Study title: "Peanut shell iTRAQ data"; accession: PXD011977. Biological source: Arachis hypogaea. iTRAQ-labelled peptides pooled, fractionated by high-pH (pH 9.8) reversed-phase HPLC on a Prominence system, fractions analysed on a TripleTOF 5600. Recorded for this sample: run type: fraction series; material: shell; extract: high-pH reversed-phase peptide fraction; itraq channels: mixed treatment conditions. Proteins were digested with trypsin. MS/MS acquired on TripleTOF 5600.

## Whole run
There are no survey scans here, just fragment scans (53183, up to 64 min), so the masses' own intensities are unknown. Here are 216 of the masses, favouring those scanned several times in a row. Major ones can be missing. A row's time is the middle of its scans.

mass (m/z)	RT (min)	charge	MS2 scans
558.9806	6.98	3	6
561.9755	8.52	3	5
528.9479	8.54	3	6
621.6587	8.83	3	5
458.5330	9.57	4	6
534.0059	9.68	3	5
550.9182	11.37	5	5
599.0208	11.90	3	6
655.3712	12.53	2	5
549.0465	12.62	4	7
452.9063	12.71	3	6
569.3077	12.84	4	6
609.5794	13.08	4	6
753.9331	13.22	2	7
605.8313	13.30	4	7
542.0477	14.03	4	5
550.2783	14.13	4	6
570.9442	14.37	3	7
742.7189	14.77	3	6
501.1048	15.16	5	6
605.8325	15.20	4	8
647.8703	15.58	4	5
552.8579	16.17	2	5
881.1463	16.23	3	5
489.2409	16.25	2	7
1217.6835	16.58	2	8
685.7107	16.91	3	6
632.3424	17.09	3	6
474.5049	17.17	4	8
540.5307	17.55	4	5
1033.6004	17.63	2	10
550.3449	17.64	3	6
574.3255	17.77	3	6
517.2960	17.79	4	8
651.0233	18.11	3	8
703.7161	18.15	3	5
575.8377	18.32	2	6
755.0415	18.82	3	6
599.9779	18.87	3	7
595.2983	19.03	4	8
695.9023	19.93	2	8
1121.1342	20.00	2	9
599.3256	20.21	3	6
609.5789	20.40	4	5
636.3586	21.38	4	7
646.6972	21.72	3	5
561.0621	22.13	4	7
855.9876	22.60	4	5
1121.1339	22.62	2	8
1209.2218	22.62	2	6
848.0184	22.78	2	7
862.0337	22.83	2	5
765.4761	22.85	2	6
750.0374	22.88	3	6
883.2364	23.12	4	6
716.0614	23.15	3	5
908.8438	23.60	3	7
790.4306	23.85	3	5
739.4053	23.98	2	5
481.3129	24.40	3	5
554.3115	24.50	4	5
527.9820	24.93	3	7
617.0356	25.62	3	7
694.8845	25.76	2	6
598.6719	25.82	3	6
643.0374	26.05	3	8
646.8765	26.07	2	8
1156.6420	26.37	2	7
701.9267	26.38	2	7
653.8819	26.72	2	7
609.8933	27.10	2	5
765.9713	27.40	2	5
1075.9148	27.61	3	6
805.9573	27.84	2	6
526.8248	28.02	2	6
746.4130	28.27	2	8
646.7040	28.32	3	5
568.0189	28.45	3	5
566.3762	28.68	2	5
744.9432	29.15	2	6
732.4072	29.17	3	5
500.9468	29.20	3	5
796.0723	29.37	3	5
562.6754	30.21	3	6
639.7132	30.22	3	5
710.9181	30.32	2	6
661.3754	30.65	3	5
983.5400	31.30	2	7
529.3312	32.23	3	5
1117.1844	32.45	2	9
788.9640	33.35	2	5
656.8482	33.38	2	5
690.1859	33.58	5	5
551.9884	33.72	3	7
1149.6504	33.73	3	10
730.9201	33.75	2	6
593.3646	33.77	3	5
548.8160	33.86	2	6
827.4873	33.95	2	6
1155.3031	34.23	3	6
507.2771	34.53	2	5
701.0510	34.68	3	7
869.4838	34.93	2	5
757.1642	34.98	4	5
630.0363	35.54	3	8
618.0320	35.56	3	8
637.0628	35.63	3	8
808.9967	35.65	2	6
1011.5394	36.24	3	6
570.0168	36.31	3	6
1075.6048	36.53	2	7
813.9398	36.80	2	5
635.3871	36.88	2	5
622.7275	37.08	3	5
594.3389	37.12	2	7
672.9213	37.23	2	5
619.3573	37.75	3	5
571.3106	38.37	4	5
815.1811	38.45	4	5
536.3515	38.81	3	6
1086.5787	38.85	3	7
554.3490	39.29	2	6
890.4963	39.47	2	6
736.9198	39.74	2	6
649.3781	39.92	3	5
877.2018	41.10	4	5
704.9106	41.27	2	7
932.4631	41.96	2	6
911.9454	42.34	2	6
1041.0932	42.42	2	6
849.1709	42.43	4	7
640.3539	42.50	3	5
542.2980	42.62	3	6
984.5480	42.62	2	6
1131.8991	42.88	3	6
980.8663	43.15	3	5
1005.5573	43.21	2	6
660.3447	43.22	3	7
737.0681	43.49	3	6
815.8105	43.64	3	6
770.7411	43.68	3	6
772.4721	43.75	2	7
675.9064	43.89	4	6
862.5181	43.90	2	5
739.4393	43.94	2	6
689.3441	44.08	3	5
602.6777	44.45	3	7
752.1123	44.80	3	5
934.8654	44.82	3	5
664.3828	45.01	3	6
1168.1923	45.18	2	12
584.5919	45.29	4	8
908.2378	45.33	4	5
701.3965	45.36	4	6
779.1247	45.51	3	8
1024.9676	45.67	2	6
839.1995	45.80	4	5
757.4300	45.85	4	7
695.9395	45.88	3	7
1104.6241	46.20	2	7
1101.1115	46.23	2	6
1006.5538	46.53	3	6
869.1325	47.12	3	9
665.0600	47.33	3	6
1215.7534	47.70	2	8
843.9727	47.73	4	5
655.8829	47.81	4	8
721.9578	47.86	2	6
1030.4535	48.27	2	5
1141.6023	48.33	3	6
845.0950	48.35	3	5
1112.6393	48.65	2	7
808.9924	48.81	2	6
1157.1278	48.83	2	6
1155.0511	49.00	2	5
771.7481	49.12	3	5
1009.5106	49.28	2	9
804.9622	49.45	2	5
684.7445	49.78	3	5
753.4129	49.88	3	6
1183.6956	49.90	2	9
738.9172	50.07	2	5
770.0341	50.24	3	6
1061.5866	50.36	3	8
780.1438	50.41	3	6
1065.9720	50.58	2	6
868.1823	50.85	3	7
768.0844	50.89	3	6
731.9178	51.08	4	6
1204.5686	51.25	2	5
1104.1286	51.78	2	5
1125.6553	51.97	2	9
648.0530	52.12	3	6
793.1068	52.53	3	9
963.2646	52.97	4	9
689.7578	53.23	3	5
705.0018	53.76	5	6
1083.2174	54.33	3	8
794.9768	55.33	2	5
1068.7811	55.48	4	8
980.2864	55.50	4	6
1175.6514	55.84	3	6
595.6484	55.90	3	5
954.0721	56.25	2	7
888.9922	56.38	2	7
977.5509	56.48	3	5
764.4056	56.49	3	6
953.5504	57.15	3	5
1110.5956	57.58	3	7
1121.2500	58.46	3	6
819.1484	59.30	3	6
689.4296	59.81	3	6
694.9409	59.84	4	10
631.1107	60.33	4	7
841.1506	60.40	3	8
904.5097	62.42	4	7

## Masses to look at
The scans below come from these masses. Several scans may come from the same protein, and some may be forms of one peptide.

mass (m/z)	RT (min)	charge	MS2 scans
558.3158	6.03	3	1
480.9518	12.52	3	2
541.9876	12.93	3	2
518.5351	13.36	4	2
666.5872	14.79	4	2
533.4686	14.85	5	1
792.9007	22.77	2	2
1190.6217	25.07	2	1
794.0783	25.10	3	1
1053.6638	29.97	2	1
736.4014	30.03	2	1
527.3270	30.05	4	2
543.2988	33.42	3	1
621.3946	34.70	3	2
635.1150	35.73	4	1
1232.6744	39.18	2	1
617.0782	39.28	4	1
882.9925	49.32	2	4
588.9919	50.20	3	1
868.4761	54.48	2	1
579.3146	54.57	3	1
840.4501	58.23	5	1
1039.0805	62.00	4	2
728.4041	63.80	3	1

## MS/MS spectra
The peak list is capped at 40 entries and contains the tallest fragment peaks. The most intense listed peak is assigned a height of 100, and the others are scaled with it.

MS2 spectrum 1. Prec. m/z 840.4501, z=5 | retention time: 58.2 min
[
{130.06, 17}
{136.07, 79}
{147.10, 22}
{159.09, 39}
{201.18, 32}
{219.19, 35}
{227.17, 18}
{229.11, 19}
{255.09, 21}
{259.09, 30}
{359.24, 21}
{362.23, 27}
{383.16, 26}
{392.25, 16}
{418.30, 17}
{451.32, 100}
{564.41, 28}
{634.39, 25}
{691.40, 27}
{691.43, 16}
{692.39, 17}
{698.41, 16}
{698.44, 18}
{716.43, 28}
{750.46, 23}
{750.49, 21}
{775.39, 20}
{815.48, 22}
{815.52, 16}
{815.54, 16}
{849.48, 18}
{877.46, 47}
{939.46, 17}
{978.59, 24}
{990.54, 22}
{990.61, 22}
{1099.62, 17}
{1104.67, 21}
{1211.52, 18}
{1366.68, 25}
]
Likeliest peptide: [iTRAQ8plex]-SIEGWIILVTGVHEEAQEDDLQNAFGEYGEIK[iTRAQ8plex]
P(correct): 0.60
Close rivals: none
Annotation: 392.25 is b1, 451.32 is y1, 564.41 is y2, 691.40 is b4, 750.46 is y4, 877.46 is b5, 990.54 is b6

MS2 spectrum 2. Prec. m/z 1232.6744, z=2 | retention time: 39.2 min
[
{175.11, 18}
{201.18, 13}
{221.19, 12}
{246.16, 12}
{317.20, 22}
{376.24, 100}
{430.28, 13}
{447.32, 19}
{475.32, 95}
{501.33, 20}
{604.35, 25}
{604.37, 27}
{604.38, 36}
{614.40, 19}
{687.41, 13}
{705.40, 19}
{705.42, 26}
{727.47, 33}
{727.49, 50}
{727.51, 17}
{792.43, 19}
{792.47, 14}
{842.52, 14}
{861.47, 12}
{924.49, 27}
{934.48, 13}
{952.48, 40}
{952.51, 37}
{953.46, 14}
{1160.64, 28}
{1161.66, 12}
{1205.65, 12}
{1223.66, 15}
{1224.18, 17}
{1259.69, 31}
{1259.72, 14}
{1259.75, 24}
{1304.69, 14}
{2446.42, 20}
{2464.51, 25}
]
Likeliest peptide: [iTRAQ8plex]-AVETSC[Carbamidomethyl]PGVVSC[Carbamidomethyl]ADILALAAR
P(correct): 0.99
Close rivals: none
Annotation: 246.16 is y2, 317.20 is y3, 376.24 is b1, 430.28 is y4, 447.32 is a2, 475.32 is b2, 501.33 is y5, 604.37 is b3, 614.40 is y6, 687.41 is b4-18, 705.42 is b4, 727.49 is y7, 792.43 is b5, 842.52 is y8, 934.48 is b6-18, 952.48 is b6, 1160.64 is y11, 1223.66 is parent-18^2+, 1259.69 is y12, 1304.69 is b10

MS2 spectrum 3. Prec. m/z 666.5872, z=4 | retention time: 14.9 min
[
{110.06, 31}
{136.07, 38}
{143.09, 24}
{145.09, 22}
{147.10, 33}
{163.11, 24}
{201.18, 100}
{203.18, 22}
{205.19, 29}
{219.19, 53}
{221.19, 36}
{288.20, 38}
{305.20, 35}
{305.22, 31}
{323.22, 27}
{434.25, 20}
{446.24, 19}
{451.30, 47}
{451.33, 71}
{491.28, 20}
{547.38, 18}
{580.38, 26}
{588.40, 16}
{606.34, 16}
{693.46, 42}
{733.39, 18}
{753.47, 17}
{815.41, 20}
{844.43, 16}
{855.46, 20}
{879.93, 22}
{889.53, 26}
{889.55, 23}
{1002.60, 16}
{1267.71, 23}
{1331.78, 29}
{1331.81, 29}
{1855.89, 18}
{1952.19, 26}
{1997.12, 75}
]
Likeliest peptide: [iTRAQ8plex]-EGNQNEWTQAHVFDDHK[iTRAQ8plex]
P(correct): 0.90
Close rivals: none
Annotation: 434.25 is b1, 491.28 is b2, 733.39 is b4, 844.43 is y11^2+

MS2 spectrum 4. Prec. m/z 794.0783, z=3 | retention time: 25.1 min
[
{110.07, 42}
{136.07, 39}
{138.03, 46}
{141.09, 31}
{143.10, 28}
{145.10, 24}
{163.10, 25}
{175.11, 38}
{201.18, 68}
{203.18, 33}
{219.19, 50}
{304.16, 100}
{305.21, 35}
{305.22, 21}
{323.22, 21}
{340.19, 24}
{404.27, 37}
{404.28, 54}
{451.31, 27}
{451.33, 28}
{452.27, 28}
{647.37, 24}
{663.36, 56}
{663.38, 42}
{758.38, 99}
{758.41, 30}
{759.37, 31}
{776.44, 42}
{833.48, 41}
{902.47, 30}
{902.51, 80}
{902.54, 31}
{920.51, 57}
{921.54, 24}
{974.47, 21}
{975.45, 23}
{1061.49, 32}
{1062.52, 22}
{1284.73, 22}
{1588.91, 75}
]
Likeliest peptide: [iTRAQ8plex]-VGSDLGSISGAASSEPLEDER
P(correct): 0.90
Close rivals: none
Annotation: 304.16 is y2, 404.28 is b1, 663.36 is b4, 758.38 is y6, 776.44 is b5, 833.48 is b6, 902.47 is b7-18, 920.51 is b7, 1061.49 is y9

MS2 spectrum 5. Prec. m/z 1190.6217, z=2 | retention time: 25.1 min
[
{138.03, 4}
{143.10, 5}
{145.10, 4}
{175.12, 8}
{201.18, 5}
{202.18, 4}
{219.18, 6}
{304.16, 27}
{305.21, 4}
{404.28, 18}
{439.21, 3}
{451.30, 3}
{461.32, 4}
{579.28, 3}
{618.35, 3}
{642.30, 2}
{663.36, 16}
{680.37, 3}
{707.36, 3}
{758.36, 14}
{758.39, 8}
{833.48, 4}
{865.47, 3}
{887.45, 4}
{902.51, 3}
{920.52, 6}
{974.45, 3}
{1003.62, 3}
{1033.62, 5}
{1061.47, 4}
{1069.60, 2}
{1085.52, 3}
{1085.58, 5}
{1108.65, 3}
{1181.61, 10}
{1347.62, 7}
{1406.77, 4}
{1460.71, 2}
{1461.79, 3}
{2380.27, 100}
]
Same neutral mass as scan 4, at another charge and at about the same time. Recurring here: scan 4's b1, b4, b6, y2 and y9.
Likeliest peptide: [iTRAQ8plex]-VGSDLGSISGAASSEPLEDER
P(correct): 0.99
Close rivals: none
Annotation: 175.12 is y1, 304.16 is y2, 305.21 is whole tag, 404.28 is b1, 663.36 is b4, 758.36 is y6, 833.48 is b6, 974.45 is y8, 1061.47 is y9, 1181.61 is parent-18^2+, 1347.62 is y13, 1406.77 is b13, 1460.71 is y14

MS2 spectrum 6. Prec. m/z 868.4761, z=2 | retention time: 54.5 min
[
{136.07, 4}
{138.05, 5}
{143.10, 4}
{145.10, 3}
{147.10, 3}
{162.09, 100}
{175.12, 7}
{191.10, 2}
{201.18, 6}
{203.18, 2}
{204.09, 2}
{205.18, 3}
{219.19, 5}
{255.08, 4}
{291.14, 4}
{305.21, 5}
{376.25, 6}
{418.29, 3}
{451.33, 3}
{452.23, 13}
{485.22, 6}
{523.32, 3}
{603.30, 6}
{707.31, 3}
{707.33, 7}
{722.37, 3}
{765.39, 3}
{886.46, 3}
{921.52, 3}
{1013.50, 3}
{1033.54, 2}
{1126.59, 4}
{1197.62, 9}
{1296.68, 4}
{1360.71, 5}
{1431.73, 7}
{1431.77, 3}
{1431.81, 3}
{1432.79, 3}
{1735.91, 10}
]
Likeliest peptide: [iTRAQ8plex]-AFYEAFVNAMIR
P(correct): 0.90
Close rivals: none
Annotation: 136.07 is immonium Y, 175.12 is y1, 305.21 is whole tag, 376.25 is b1, 523.32 is b2, 886.46 is b5, 1033.54 is b6, 1735.91 is parent

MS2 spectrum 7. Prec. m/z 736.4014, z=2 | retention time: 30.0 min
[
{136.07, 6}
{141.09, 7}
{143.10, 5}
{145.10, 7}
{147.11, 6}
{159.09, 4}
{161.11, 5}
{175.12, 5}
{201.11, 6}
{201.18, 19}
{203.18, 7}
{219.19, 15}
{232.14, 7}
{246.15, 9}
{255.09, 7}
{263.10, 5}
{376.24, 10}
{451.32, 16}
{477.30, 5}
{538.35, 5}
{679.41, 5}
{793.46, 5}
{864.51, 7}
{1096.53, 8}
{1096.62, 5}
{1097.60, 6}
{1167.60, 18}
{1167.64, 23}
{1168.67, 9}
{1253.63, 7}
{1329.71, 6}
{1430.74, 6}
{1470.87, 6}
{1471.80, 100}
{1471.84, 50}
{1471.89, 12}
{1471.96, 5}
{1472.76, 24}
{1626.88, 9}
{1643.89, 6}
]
Likeliest peptide: [iTRAQ8plex]-ATMALSFAEAR
P(correct): 0.90
Close rivals: none
Annotation: 175.12 is y1, 246.15 is y2, 376.24 is b1, 477.30 is b2, 1096.53 is y10

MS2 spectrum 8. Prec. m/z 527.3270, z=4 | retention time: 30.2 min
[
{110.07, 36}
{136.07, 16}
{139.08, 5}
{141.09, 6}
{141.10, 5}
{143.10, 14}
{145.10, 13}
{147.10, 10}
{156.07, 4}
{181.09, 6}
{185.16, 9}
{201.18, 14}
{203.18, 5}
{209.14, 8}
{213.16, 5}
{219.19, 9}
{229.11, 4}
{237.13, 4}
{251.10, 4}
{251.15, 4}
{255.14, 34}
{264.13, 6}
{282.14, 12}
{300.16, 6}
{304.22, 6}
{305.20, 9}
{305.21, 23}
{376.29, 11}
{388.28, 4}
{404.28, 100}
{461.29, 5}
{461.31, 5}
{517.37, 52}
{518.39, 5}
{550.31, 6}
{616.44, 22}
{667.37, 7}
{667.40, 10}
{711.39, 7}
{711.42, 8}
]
Likeliest peptide: [iTRAQ8plex]-VIVIDYK[iTRAQ8plex]PTTLHV
P(correct): 0.90
Close rivals: none
Annotation: 213.16 is int(IV), 251.15 is int(LH), 255.14 is y2, 282.14 is int(PTT-18), 300.16 is int(PTT), 376.29 is a1, 404.28 is b1, 517.37 is b2, 616.44 is b3, 667.37 is y6, 711.39 is int(DYK[iTRAQ8plex])

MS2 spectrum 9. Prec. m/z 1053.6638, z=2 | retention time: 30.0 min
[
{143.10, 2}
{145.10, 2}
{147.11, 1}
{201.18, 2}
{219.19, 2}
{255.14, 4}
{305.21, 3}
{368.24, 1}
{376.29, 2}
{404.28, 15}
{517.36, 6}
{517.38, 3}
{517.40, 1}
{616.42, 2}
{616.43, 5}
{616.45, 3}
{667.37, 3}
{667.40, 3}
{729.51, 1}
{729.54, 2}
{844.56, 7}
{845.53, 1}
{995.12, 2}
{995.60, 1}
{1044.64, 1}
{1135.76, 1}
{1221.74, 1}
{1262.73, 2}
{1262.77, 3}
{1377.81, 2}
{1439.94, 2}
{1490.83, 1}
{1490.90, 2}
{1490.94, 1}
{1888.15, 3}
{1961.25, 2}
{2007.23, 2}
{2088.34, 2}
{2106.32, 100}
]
Same neutral mass as scan 8, in a different charge state and at about the same time. Shared peaks include scan 8's b1, b2, b3, y2 and y6.
Likeliest peptide: [iTRAQ8plex]-VIVIDYK[iTRAQ8plex]PTTLHV
P(correct): 0.99
Close rivals: none
Annotation: 255.14 is y2, 305.21 is whole tag, 376.29 is a1, 404.28 is b1, 517.36 is b2, 616.43 is b3, 667.37 is y6, 729.51 is b4, 1044.64 is parent-18^2+, 1262.73 is y8, 1490.83 is y10

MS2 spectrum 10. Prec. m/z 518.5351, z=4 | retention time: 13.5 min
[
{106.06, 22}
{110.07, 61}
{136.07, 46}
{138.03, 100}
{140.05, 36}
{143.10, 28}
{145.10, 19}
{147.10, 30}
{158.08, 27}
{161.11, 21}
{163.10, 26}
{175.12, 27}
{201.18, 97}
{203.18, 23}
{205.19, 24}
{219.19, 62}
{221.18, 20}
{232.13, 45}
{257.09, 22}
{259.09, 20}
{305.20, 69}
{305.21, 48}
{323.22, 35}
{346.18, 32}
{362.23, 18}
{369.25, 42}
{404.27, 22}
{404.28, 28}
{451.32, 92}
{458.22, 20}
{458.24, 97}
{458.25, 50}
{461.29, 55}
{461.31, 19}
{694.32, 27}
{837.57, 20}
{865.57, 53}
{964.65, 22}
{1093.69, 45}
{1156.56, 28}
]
Likeliest peptide: [iTRAQ8plex]-K[iTRAQ8plex]QVEIEYDPEGR
P(correct): 0.90
Close rivals: none
Annotation: 175.12 is y1, 458.24 is y4, 837.57 is a2, 865.57 is b2, 964.65 is b3, 1093.69 is b4

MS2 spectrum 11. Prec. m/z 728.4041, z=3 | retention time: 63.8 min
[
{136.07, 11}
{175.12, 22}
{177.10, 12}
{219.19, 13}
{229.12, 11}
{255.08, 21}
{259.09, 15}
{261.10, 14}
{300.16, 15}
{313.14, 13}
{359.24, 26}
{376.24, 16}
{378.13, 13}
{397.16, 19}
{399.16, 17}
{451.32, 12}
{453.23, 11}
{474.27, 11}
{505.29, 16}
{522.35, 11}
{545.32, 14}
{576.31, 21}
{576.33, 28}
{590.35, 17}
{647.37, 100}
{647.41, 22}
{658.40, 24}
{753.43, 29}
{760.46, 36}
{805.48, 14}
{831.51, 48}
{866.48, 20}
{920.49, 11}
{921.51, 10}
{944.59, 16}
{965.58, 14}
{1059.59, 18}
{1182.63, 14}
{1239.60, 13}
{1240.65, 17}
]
Likeliest peptide: [iTRAQ8plex]-AEAAIAIGFDDFIADALR
P(correct): 0.99
Close rivals: none
Annotation: 175.12 is y1, 229.12 is y4-17^2+, 300.16 is int(IAD), 359.24 is y3, 474.27 is y4, 505.29 is b2, 576.33 is b3, 647.37 is b4, 658.40 is y6, 760.46 is b5, 805.48 is y7, 831.51 is b6, 920.49 is y8, 944.59 is b7, 1239.60 is y11

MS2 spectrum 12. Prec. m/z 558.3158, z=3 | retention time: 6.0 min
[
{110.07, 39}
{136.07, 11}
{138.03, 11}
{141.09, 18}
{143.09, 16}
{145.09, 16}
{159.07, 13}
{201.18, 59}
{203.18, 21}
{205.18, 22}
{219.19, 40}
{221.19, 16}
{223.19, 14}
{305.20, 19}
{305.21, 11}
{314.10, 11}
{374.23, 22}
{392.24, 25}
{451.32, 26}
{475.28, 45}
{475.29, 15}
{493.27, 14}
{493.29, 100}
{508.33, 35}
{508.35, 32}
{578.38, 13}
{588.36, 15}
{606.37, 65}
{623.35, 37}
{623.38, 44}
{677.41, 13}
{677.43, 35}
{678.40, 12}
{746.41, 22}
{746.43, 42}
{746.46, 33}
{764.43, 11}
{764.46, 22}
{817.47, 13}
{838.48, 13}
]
Likeliest peptide: [iTRAQ8plex]-STIASASQDGK[iTRAQ8plex]
P(correct): 0.99
Close rivals: none
Annotation: 392.24 is b1, 451.32 is y1, 475.28 is b2-18, 493.29 is b2, 508.33 is y2, 578.38 is a3, 588.36 is b3-18, 606.37 is b3, 623.38 is y3, 677.41 is b4, 746.43 is b5-18, 764.43 is b5, 817.47 is b6-18

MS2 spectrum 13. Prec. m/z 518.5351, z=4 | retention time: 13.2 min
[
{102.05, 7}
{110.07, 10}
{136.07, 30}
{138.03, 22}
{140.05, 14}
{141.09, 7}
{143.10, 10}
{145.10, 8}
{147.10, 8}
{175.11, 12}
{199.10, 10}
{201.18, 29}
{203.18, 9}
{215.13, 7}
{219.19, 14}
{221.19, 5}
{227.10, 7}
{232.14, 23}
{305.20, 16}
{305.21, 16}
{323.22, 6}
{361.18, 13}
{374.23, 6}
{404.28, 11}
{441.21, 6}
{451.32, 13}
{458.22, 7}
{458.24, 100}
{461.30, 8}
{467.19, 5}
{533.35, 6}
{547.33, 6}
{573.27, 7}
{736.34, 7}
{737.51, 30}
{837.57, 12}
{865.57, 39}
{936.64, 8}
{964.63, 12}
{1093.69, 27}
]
The same precursor as scan 10 and at about the same time. Shared peaks include that scan's b2, b3, b4 and y4.
Likeliest peptide: [iTRAQ8plex]-K[iTRAQ8plex]QVEIEYDPEGR
P(correct): 0.99
Close rivals: none
Annotation: 232.14 is y2, 305.21 is whole tag, 361.18 is y3, 441.21 is y4-17, 458.24 is y4, 573.27 is y5, 737.51 is b1, 837.57 is a2, 865.57 is b2, 936.64 is a3, 964.63 is b3, 1093.69 is b4

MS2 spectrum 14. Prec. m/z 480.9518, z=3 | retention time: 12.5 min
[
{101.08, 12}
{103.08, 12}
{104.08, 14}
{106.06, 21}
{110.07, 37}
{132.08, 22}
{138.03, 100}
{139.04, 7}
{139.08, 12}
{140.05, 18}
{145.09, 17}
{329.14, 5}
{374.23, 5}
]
Likeliest peptide: unidentified

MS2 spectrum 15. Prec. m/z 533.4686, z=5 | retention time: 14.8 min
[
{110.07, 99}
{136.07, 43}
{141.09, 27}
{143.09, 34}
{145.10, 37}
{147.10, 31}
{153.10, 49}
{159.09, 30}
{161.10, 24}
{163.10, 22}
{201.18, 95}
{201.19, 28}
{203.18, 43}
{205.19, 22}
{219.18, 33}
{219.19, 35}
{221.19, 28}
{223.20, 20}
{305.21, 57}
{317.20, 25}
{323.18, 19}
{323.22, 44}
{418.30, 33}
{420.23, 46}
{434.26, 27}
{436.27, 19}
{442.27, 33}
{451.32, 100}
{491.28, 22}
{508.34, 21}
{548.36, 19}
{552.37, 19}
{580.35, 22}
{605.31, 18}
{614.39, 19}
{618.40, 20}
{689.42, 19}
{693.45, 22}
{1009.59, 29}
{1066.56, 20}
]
Likeliest peptide: [iTRAQ8plex]-EGNQNEWTQAHVFDDHK[iTRAQ8plex]
P(correct): 0.60
Close rivals: none
Annotation: 451.32 is y1, 491.28 is b2, 605.31 is b3

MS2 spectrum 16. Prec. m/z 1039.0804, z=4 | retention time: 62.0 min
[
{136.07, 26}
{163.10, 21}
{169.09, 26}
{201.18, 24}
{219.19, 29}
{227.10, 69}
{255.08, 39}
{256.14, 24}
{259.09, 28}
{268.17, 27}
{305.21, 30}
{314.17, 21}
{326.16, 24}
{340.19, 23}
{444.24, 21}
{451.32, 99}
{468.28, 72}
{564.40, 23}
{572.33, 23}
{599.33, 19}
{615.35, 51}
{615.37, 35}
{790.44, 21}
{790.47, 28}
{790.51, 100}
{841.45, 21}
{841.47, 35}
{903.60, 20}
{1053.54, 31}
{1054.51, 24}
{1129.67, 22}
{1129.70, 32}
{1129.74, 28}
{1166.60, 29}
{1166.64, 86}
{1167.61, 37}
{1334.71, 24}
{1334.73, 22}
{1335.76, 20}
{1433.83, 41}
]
Likeliest peptide: [iTRAQ8plex]-YFPEPDLPAVILSQEYVDDIQSSLPELPEIK[iTRAQ8plex]
P(correct): 0.90
Close rivals: none
Annotation: 268.17 is int(PAV), 340.19 is int(LPE), 451.32 is y1, 468.28 is b1, 564.40 is y2, 615.35 is b2, 790.51 is y4, 841.45 is b4, 903.60 is y5, 1053.54 is b6, 1129.67 is y7, 1166.60 is b7, 1334.71 is b9

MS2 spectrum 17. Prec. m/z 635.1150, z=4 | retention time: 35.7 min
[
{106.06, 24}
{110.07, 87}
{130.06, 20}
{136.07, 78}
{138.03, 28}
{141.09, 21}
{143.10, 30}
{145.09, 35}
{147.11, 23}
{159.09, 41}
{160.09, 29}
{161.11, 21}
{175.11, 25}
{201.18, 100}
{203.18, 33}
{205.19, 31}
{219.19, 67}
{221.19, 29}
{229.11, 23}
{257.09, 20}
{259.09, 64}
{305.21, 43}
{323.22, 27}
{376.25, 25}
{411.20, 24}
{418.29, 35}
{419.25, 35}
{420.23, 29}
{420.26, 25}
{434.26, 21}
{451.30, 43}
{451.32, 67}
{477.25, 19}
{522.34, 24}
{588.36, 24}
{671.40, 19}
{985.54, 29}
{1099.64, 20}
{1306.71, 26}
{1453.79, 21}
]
Likeliest peptide: [iTRAQ8plex]-DGPPNISLHAFYVIDAAK[iTRAQ8plex] isolated at M+1
P(correct): 0.45
Close rivals: none
Annotation: 420.23 is b1, 451.32 is y1, 985.54 is b7, 1306.71 is b10, 1453.79 is b11

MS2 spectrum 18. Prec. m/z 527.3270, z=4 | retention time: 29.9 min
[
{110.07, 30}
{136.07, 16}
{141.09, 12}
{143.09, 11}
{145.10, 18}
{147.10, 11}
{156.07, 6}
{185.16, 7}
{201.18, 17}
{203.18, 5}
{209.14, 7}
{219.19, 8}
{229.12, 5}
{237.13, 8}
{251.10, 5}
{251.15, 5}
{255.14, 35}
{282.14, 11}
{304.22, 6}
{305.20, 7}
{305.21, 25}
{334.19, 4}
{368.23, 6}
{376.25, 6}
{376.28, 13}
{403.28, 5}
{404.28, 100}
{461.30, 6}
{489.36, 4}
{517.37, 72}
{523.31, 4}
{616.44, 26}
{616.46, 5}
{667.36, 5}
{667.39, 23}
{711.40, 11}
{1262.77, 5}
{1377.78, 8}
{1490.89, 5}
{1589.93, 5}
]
Same precursor as scan 8 and at about the same time. Shared peaks include scan 8's b1, b2, b3, y2 and y6.
Likeliest peptide: [iTRAQ8plex]-VIVIDYK[iTRAQ8plex]PTTLHV
P(correct): 0.99
Close rivals: none
Annotation: 255.14 is y2, 334.19 is y6^2+, 368.23 is y3, 376.28 is a1, 404.28 is b1, 517.37 is b2, 616.44 is b3, 667.39 is y6, 711.40 is int(DYK[iTRAQ8plex]), 1262.77 is y8, 1377.78 is y9, 1490.89 is y10, 1589.93 is y11

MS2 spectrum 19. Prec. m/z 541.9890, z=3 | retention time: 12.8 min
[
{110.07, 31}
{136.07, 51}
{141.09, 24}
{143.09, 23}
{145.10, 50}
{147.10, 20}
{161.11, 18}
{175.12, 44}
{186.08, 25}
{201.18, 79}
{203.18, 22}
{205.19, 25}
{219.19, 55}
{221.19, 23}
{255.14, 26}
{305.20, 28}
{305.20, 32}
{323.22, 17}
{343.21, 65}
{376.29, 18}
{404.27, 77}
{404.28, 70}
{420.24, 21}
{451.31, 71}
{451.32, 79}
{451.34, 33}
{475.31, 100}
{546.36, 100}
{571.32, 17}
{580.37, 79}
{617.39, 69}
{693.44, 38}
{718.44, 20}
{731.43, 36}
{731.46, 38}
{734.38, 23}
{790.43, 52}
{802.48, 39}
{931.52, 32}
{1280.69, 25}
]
Likeliest peptide: [iTRAQ8plex]-VAAANAEIEK[iTRAQ8plex]
P(correct): 0.99
Close rivals: none
Annotation: 376.29 is a1, 404.28 is b1, 451.32 is y1, 475.31 is b2, 546.36 is b3, 580.37 is y2, 617.39 is b4, 693.44 is y3, 731.43 is b5, 802.48 is b6, 931.52 is b7

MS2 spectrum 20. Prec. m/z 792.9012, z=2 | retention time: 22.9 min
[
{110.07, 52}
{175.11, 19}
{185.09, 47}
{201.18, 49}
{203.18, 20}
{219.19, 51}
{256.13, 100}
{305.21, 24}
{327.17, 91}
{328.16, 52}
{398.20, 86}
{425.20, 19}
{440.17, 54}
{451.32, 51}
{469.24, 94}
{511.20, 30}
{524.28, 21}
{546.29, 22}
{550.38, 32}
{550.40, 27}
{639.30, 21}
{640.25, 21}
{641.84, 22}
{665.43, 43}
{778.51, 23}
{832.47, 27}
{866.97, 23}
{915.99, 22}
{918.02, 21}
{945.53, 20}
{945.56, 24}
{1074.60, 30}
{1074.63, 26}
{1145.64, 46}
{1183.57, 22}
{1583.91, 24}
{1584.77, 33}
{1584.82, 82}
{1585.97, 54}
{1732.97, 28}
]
Likeliest peptide: [Acetyl]-MEHAELSTEQVLR
P(correct): 0.90
Close rivals: none
Annotation: 511.20 is b4, 640.25 is b5, 641.84 is y11^2+, 945.53 is y8, 1584.77 is parent

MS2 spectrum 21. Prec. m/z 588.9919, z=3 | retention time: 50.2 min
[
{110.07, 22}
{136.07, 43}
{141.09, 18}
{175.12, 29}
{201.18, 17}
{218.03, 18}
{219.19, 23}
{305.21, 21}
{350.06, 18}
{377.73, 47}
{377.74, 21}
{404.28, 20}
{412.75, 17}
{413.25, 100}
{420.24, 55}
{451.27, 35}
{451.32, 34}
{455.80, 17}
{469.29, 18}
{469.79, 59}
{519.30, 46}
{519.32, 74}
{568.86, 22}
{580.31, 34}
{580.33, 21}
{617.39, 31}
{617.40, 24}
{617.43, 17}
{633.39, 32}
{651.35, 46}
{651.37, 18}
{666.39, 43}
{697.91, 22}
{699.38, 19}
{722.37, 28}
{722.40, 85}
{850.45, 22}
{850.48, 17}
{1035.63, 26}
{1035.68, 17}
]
Likeliest peptide: [iTRAQ8plex]-DVFLSEAYFLTR
P(correct): 0.90
Close rivals: none
Annotation: 175.12 is y1, 420.24 is b1, 519.30 is b2, 666.39 is b3, 699.38 is y5

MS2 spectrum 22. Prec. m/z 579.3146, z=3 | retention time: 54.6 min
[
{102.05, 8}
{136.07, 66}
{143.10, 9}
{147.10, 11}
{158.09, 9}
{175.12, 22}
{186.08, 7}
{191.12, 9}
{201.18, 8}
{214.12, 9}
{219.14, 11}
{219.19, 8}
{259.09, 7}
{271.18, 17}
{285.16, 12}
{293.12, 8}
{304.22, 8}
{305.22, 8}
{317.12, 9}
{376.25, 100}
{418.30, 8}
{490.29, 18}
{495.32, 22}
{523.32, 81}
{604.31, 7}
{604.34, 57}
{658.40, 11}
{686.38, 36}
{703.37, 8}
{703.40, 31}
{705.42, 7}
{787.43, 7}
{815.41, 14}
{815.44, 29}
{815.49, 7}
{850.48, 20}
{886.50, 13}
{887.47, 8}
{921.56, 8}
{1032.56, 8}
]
The same neutral mass as scan 6, at another charge and at about the same time. The peaks in common include scan 6's b1, b2 and y1.
Likeliest peptide: [iTRAQ8plex]-AFYEAFVNAMIR
P(correct): 0.99
Close rivals: none
Annotation: 175.12 is y1, 271.18 is y2-17, 285.16 is int(VNA), 376.25 is b1, 490.29 is y4, 495.32 is a2, 523.32 is b2, 604.34 is y5, 658.40 is a3, 686.38 is b3, 703.40 is y6, 787.43 is a4, 815.44 is b4

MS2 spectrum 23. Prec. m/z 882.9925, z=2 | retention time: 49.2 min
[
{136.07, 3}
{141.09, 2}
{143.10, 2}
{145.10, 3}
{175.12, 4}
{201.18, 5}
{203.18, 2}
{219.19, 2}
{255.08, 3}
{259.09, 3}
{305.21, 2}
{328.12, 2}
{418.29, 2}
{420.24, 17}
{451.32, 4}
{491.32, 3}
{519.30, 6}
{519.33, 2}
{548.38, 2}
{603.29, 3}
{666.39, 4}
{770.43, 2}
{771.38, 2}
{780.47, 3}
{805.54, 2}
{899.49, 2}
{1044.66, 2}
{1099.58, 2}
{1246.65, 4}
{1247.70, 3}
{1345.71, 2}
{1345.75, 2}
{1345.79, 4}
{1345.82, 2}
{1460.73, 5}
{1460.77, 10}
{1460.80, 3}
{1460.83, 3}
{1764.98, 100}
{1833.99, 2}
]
Same neutral mass as scan 21, at another charge. Shared peaks include that scan's b1, b3 and y1.
Likeliest peptide: [iTRAQ8plex]-DVFLSEAYFLTR
P(correct): 0.90
Close rivals: none
Annotation: 175.12 is y1, 305.21 is whole tag, 420.24 is b1, 491.32 is a2, 519.30 is y4-17, 666.39 is b3, 770.43 is y6, 1099.58 is y9, 1246.65 is y10, 1345.71 is y11

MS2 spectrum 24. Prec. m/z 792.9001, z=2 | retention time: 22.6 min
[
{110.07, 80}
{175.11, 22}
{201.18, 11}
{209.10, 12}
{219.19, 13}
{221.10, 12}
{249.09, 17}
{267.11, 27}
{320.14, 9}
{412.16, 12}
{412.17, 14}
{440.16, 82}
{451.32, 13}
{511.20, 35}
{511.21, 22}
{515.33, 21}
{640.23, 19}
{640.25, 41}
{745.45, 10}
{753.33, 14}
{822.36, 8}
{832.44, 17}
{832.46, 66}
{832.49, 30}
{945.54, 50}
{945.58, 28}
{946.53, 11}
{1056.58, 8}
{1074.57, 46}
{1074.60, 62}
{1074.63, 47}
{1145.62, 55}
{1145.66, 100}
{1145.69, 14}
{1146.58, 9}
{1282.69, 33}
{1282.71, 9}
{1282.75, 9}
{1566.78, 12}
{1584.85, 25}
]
The same precursor as scan 20 and at about the same time. Shared peaks include scan 20's b4, b5 and y8.
Likeliest peptide: [Acetyl]-MEHAELSTEQVLR
P(correct): 0.99
Close rivals: none
Annotation: 412.16 is a3, 440.16 is b3, 511.20 is b4, 515.33 is y4, 640.25 is b5, 753.33 is b6, 822.36 is b7-18, 832.46 is y7, 945.54 is y8, 1056.58 is y9-18, 1074.57 is y9, 1145.62 is y10, 1282.69 is y11

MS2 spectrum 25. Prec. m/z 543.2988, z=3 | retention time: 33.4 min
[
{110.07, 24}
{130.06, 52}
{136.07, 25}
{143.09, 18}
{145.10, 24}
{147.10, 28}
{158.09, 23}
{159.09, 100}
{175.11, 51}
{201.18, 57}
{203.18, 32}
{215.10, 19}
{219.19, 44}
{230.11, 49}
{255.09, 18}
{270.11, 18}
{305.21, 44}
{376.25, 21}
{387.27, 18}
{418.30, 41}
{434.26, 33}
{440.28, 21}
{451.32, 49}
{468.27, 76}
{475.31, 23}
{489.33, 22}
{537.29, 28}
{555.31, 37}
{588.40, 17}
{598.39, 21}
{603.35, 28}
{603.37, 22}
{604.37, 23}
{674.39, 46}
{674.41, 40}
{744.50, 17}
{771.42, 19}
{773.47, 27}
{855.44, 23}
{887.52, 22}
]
Likeliest peptide: [iTRAQ8plex]-YSWNVASEVLR
P(correct): 0.99
Close rivals: none
Annotation: 387.27 is y3, 440.28 is a1, 468.27 is b1, 537.29 is y9^2+, 555.31 is b2, 603.35 is y5, 674.39 is y6, 773.47 is y7, 855.44 is b4, 887.52 is y8

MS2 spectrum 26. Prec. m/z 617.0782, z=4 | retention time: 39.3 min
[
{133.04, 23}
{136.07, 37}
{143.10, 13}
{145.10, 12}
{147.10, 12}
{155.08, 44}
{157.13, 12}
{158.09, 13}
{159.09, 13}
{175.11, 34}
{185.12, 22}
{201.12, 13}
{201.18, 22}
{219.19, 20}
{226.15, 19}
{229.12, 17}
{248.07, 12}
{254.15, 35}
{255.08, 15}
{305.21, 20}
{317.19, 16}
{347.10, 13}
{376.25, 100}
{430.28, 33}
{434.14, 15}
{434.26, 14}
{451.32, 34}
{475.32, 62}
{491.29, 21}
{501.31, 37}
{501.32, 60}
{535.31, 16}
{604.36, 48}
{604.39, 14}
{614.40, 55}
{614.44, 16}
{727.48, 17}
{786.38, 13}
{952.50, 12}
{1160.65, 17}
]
Likeliest peptide: [iTRAQ8plex]-AVETSC[Carbamidomethyl]PGVVSC[Carbamidomethyl]ADILALAAR isolated at M+1
P(correct): 0.90
Close rivals: none
Annotation: 254.15 is int(PGV), 305.21 is whole tag, 317.19 is y3, 347.10 is int(C[Carbamidomethyl]AD), 376.25 is b1, 430.28 is y4, 475.32 is b2, 501.31 is y5, 604.36 is b3, 614.40 is y6, 727.48 is y7

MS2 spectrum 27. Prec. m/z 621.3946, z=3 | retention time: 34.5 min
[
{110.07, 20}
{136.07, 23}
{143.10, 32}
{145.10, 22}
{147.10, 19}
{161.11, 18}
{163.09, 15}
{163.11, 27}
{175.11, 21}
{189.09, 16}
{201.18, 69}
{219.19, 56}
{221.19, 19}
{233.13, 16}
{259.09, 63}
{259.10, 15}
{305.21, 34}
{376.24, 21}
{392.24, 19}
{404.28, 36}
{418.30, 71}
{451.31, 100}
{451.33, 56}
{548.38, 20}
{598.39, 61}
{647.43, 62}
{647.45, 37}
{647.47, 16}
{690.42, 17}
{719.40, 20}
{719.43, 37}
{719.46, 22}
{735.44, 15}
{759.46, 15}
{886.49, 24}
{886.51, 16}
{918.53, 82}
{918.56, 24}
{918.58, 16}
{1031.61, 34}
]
Likeliest peptide: [iTRAQ8plex]-LGSQLDILAPVK[iTRAQ8plex]
P(correct): 0.99
Close rivals: none
Annotation: 418.30 is b1, 451.31 is y1, 647.43 is y3, 690.42 is b4, 918.53 is b6, 1031.61 is b7

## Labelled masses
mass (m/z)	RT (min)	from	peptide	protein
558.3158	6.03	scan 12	[iTRAQ8plex]-STIASASQDGK[iTRAQ8plex]	a variant or close relative of Phosphatidate cytidylyltransferase (A0A445C3C3)
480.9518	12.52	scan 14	unknown	-
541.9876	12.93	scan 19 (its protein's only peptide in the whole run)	[iTRAQ8plex]-VAAANAEIEK[iTRAQ8plex]	Protein WEAK CHLOROPLAST MOVEMENT UNDER BLUE LIGHT 1 (A0A445BS41) (rests on one peptide)
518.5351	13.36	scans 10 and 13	[iTRAQ8plex]-K[iTRAQ8plex]QVEIEYDPEGR	4-(cytidine 5'-diphospho)-2-C-methyl-D-erythritol kinase (A0A445CBS5)
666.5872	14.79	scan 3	[iTRAQ8plex]-EGNQNEWTQAHVFDDHK[iTRAQ8plex]	Phosphatidate cytidylyltransferase (A0A445C3C3)
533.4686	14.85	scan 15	[iTRAQ8plex]-EGNQNEWTQAHVFDDHK[iTRAQ8plex] (uncertain)	Phosphatidate cytidylyltransferase (A0A445C3C3), if the peptide is right
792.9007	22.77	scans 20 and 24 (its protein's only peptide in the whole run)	[Acetyl]-MEHAELSTEQVLR	V-type proton ATPase subunit H (A0A444Z9X8) (rests on one peptide)
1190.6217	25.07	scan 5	[iTRAQ8plex]-VGSDLGSISGAASSEPLEDER	RCK N-terminal domain-containing protein (A0A445ABC6)
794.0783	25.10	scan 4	[iTRAQ8plex]-VGSDLGSISGAASSEPLEDER	RCK N-terminal domain-containing protein (A0A445ABC6)
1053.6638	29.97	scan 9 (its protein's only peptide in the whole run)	[iTRAQ8plex]-VIVIDYK[iTRAQ8plex]PTTLHV	Stress-response A/B barrel domain-containing protein (A0A445AW55) (rests on one peptide)
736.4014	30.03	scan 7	[iTRAQ8plex]-ATMALSFAEAR	RCK N-terminal domain-containing protein (A0A445ABC6)
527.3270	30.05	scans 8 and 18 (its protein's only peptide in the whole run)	[iTRAQ8plex]-VIVIDYK[iTRAQ8plex]PTTLHV	Stress-response A/B barrel domain-containing protein (A0A445AW55) (rests on one peptide)
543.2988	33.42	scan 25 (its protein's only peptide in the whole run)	[iTRAQ8plex]-YSWNVASEVLR	Cytochrome P450 (A0A444ZX22) (rests on one peptide)
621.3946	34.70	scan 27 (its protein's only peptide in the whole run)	[iTRAQ8plex]-LGSQLDILAPVK[iTRAQ8plex]	60S ribosomal protein (A0A445E9P2) (rests on one peptide)
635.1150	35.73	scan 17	[iTRAQ8plex]-DGPPNISLHAFYVIDAAK[iTRAQ8plex] isolated at M+1 (only a guess)	Peroxidase (A0A444WUN0), if the peptide is right
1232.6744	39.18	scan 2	[iTRAQ8plex]-AVETSC[Carbamidomethyl]PGVVSC[Carbamidomethyl]ADILALAAR	Peroxidase (A0A444WUN0)
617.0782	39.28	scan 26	[iTRAQ8plex]-AVETSC[Carbamidomethyl]PGVVSC[Carbamidomethyl]ADILALAAR isolated at M+1	Peroxidase (A0A444WUN0)
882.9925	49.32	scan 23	[iTRAQ8plex]-DVFLSEAYFLTR	4-(cytidine 5'-diphospho)-2-C-methyl-D-erythritol kinase (A0A445CBS5)
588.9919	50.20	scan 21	[iTRAQ8plex]-DVFLSEAYFLTR	4-(cytidine 5'-diphospho)-2-C-methyl-D-erythritol kinase (A0A445CBS5)
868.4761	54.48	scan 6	[iTRAQ8plex]-AFYEAFVNAMIR	Peroxidase (A0A444WUN0)
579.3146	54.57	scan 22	[iTRAQ8plex]-AFYEAFVNAMIR	Peroxidase (A0A444WUN0)
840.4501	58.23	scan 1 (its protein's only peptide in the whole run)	[iTRAQ8plex]-SIEGWIILVTGVHEEAQEDDLQNAFGEYGEIK[iTRAQ8plex] (uncertain)	RRM domain-containing protein (A0A445D6I7), if the peptide is right (rests on one peptide)
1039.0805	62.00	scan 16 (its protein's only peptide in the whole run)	[iTRAQ8plex]-YFPEPDLPAVILSQEYVDDIQSSLPELPEIK[iTRAQ8plex]	GATB (rests on one peptide)
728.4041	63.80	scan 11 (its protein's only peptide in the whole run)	[iTRAQ8plex]-AEAAIAIGFDDFIADALR	CMP/dCMP-type deaminase domain-containing protein (A0A445BJW1) (rests on one peptide)

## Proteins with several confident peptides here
- Scans 2, 6, 22 and 26: 2 peptides of Peroxidase (Ahy_Scaffold1g107154, A0A444WUN0). These scans cover residues 106-126 and 287-298 of its 316 residues. Scan 17 may belong here too.
- Scans 3 and 12: 2 peptides of Phosphatidate cytidylyltransferase (Ahy_A07g031246, A0A445C3C3) or of its close relatives. Scan 15 may belong here too.
- Scans 4, 5 and 7: 2 peptides of RCK N-terminal domain-containing protein (Ahy_B02g057238, A0A445ABC6). These scans cover residues 122-142 and 228-238 of its 1211 residues.
- Scans 10, 13, 21 and 23: 2 peptides of 4-(cytidine 5'-diphospho)-2-C-methyl-D-erythritol kinase (Ahy_A07g034315, A0A445CBS5). These scans cover residues 60-71 and 361-372 of its 395 residues.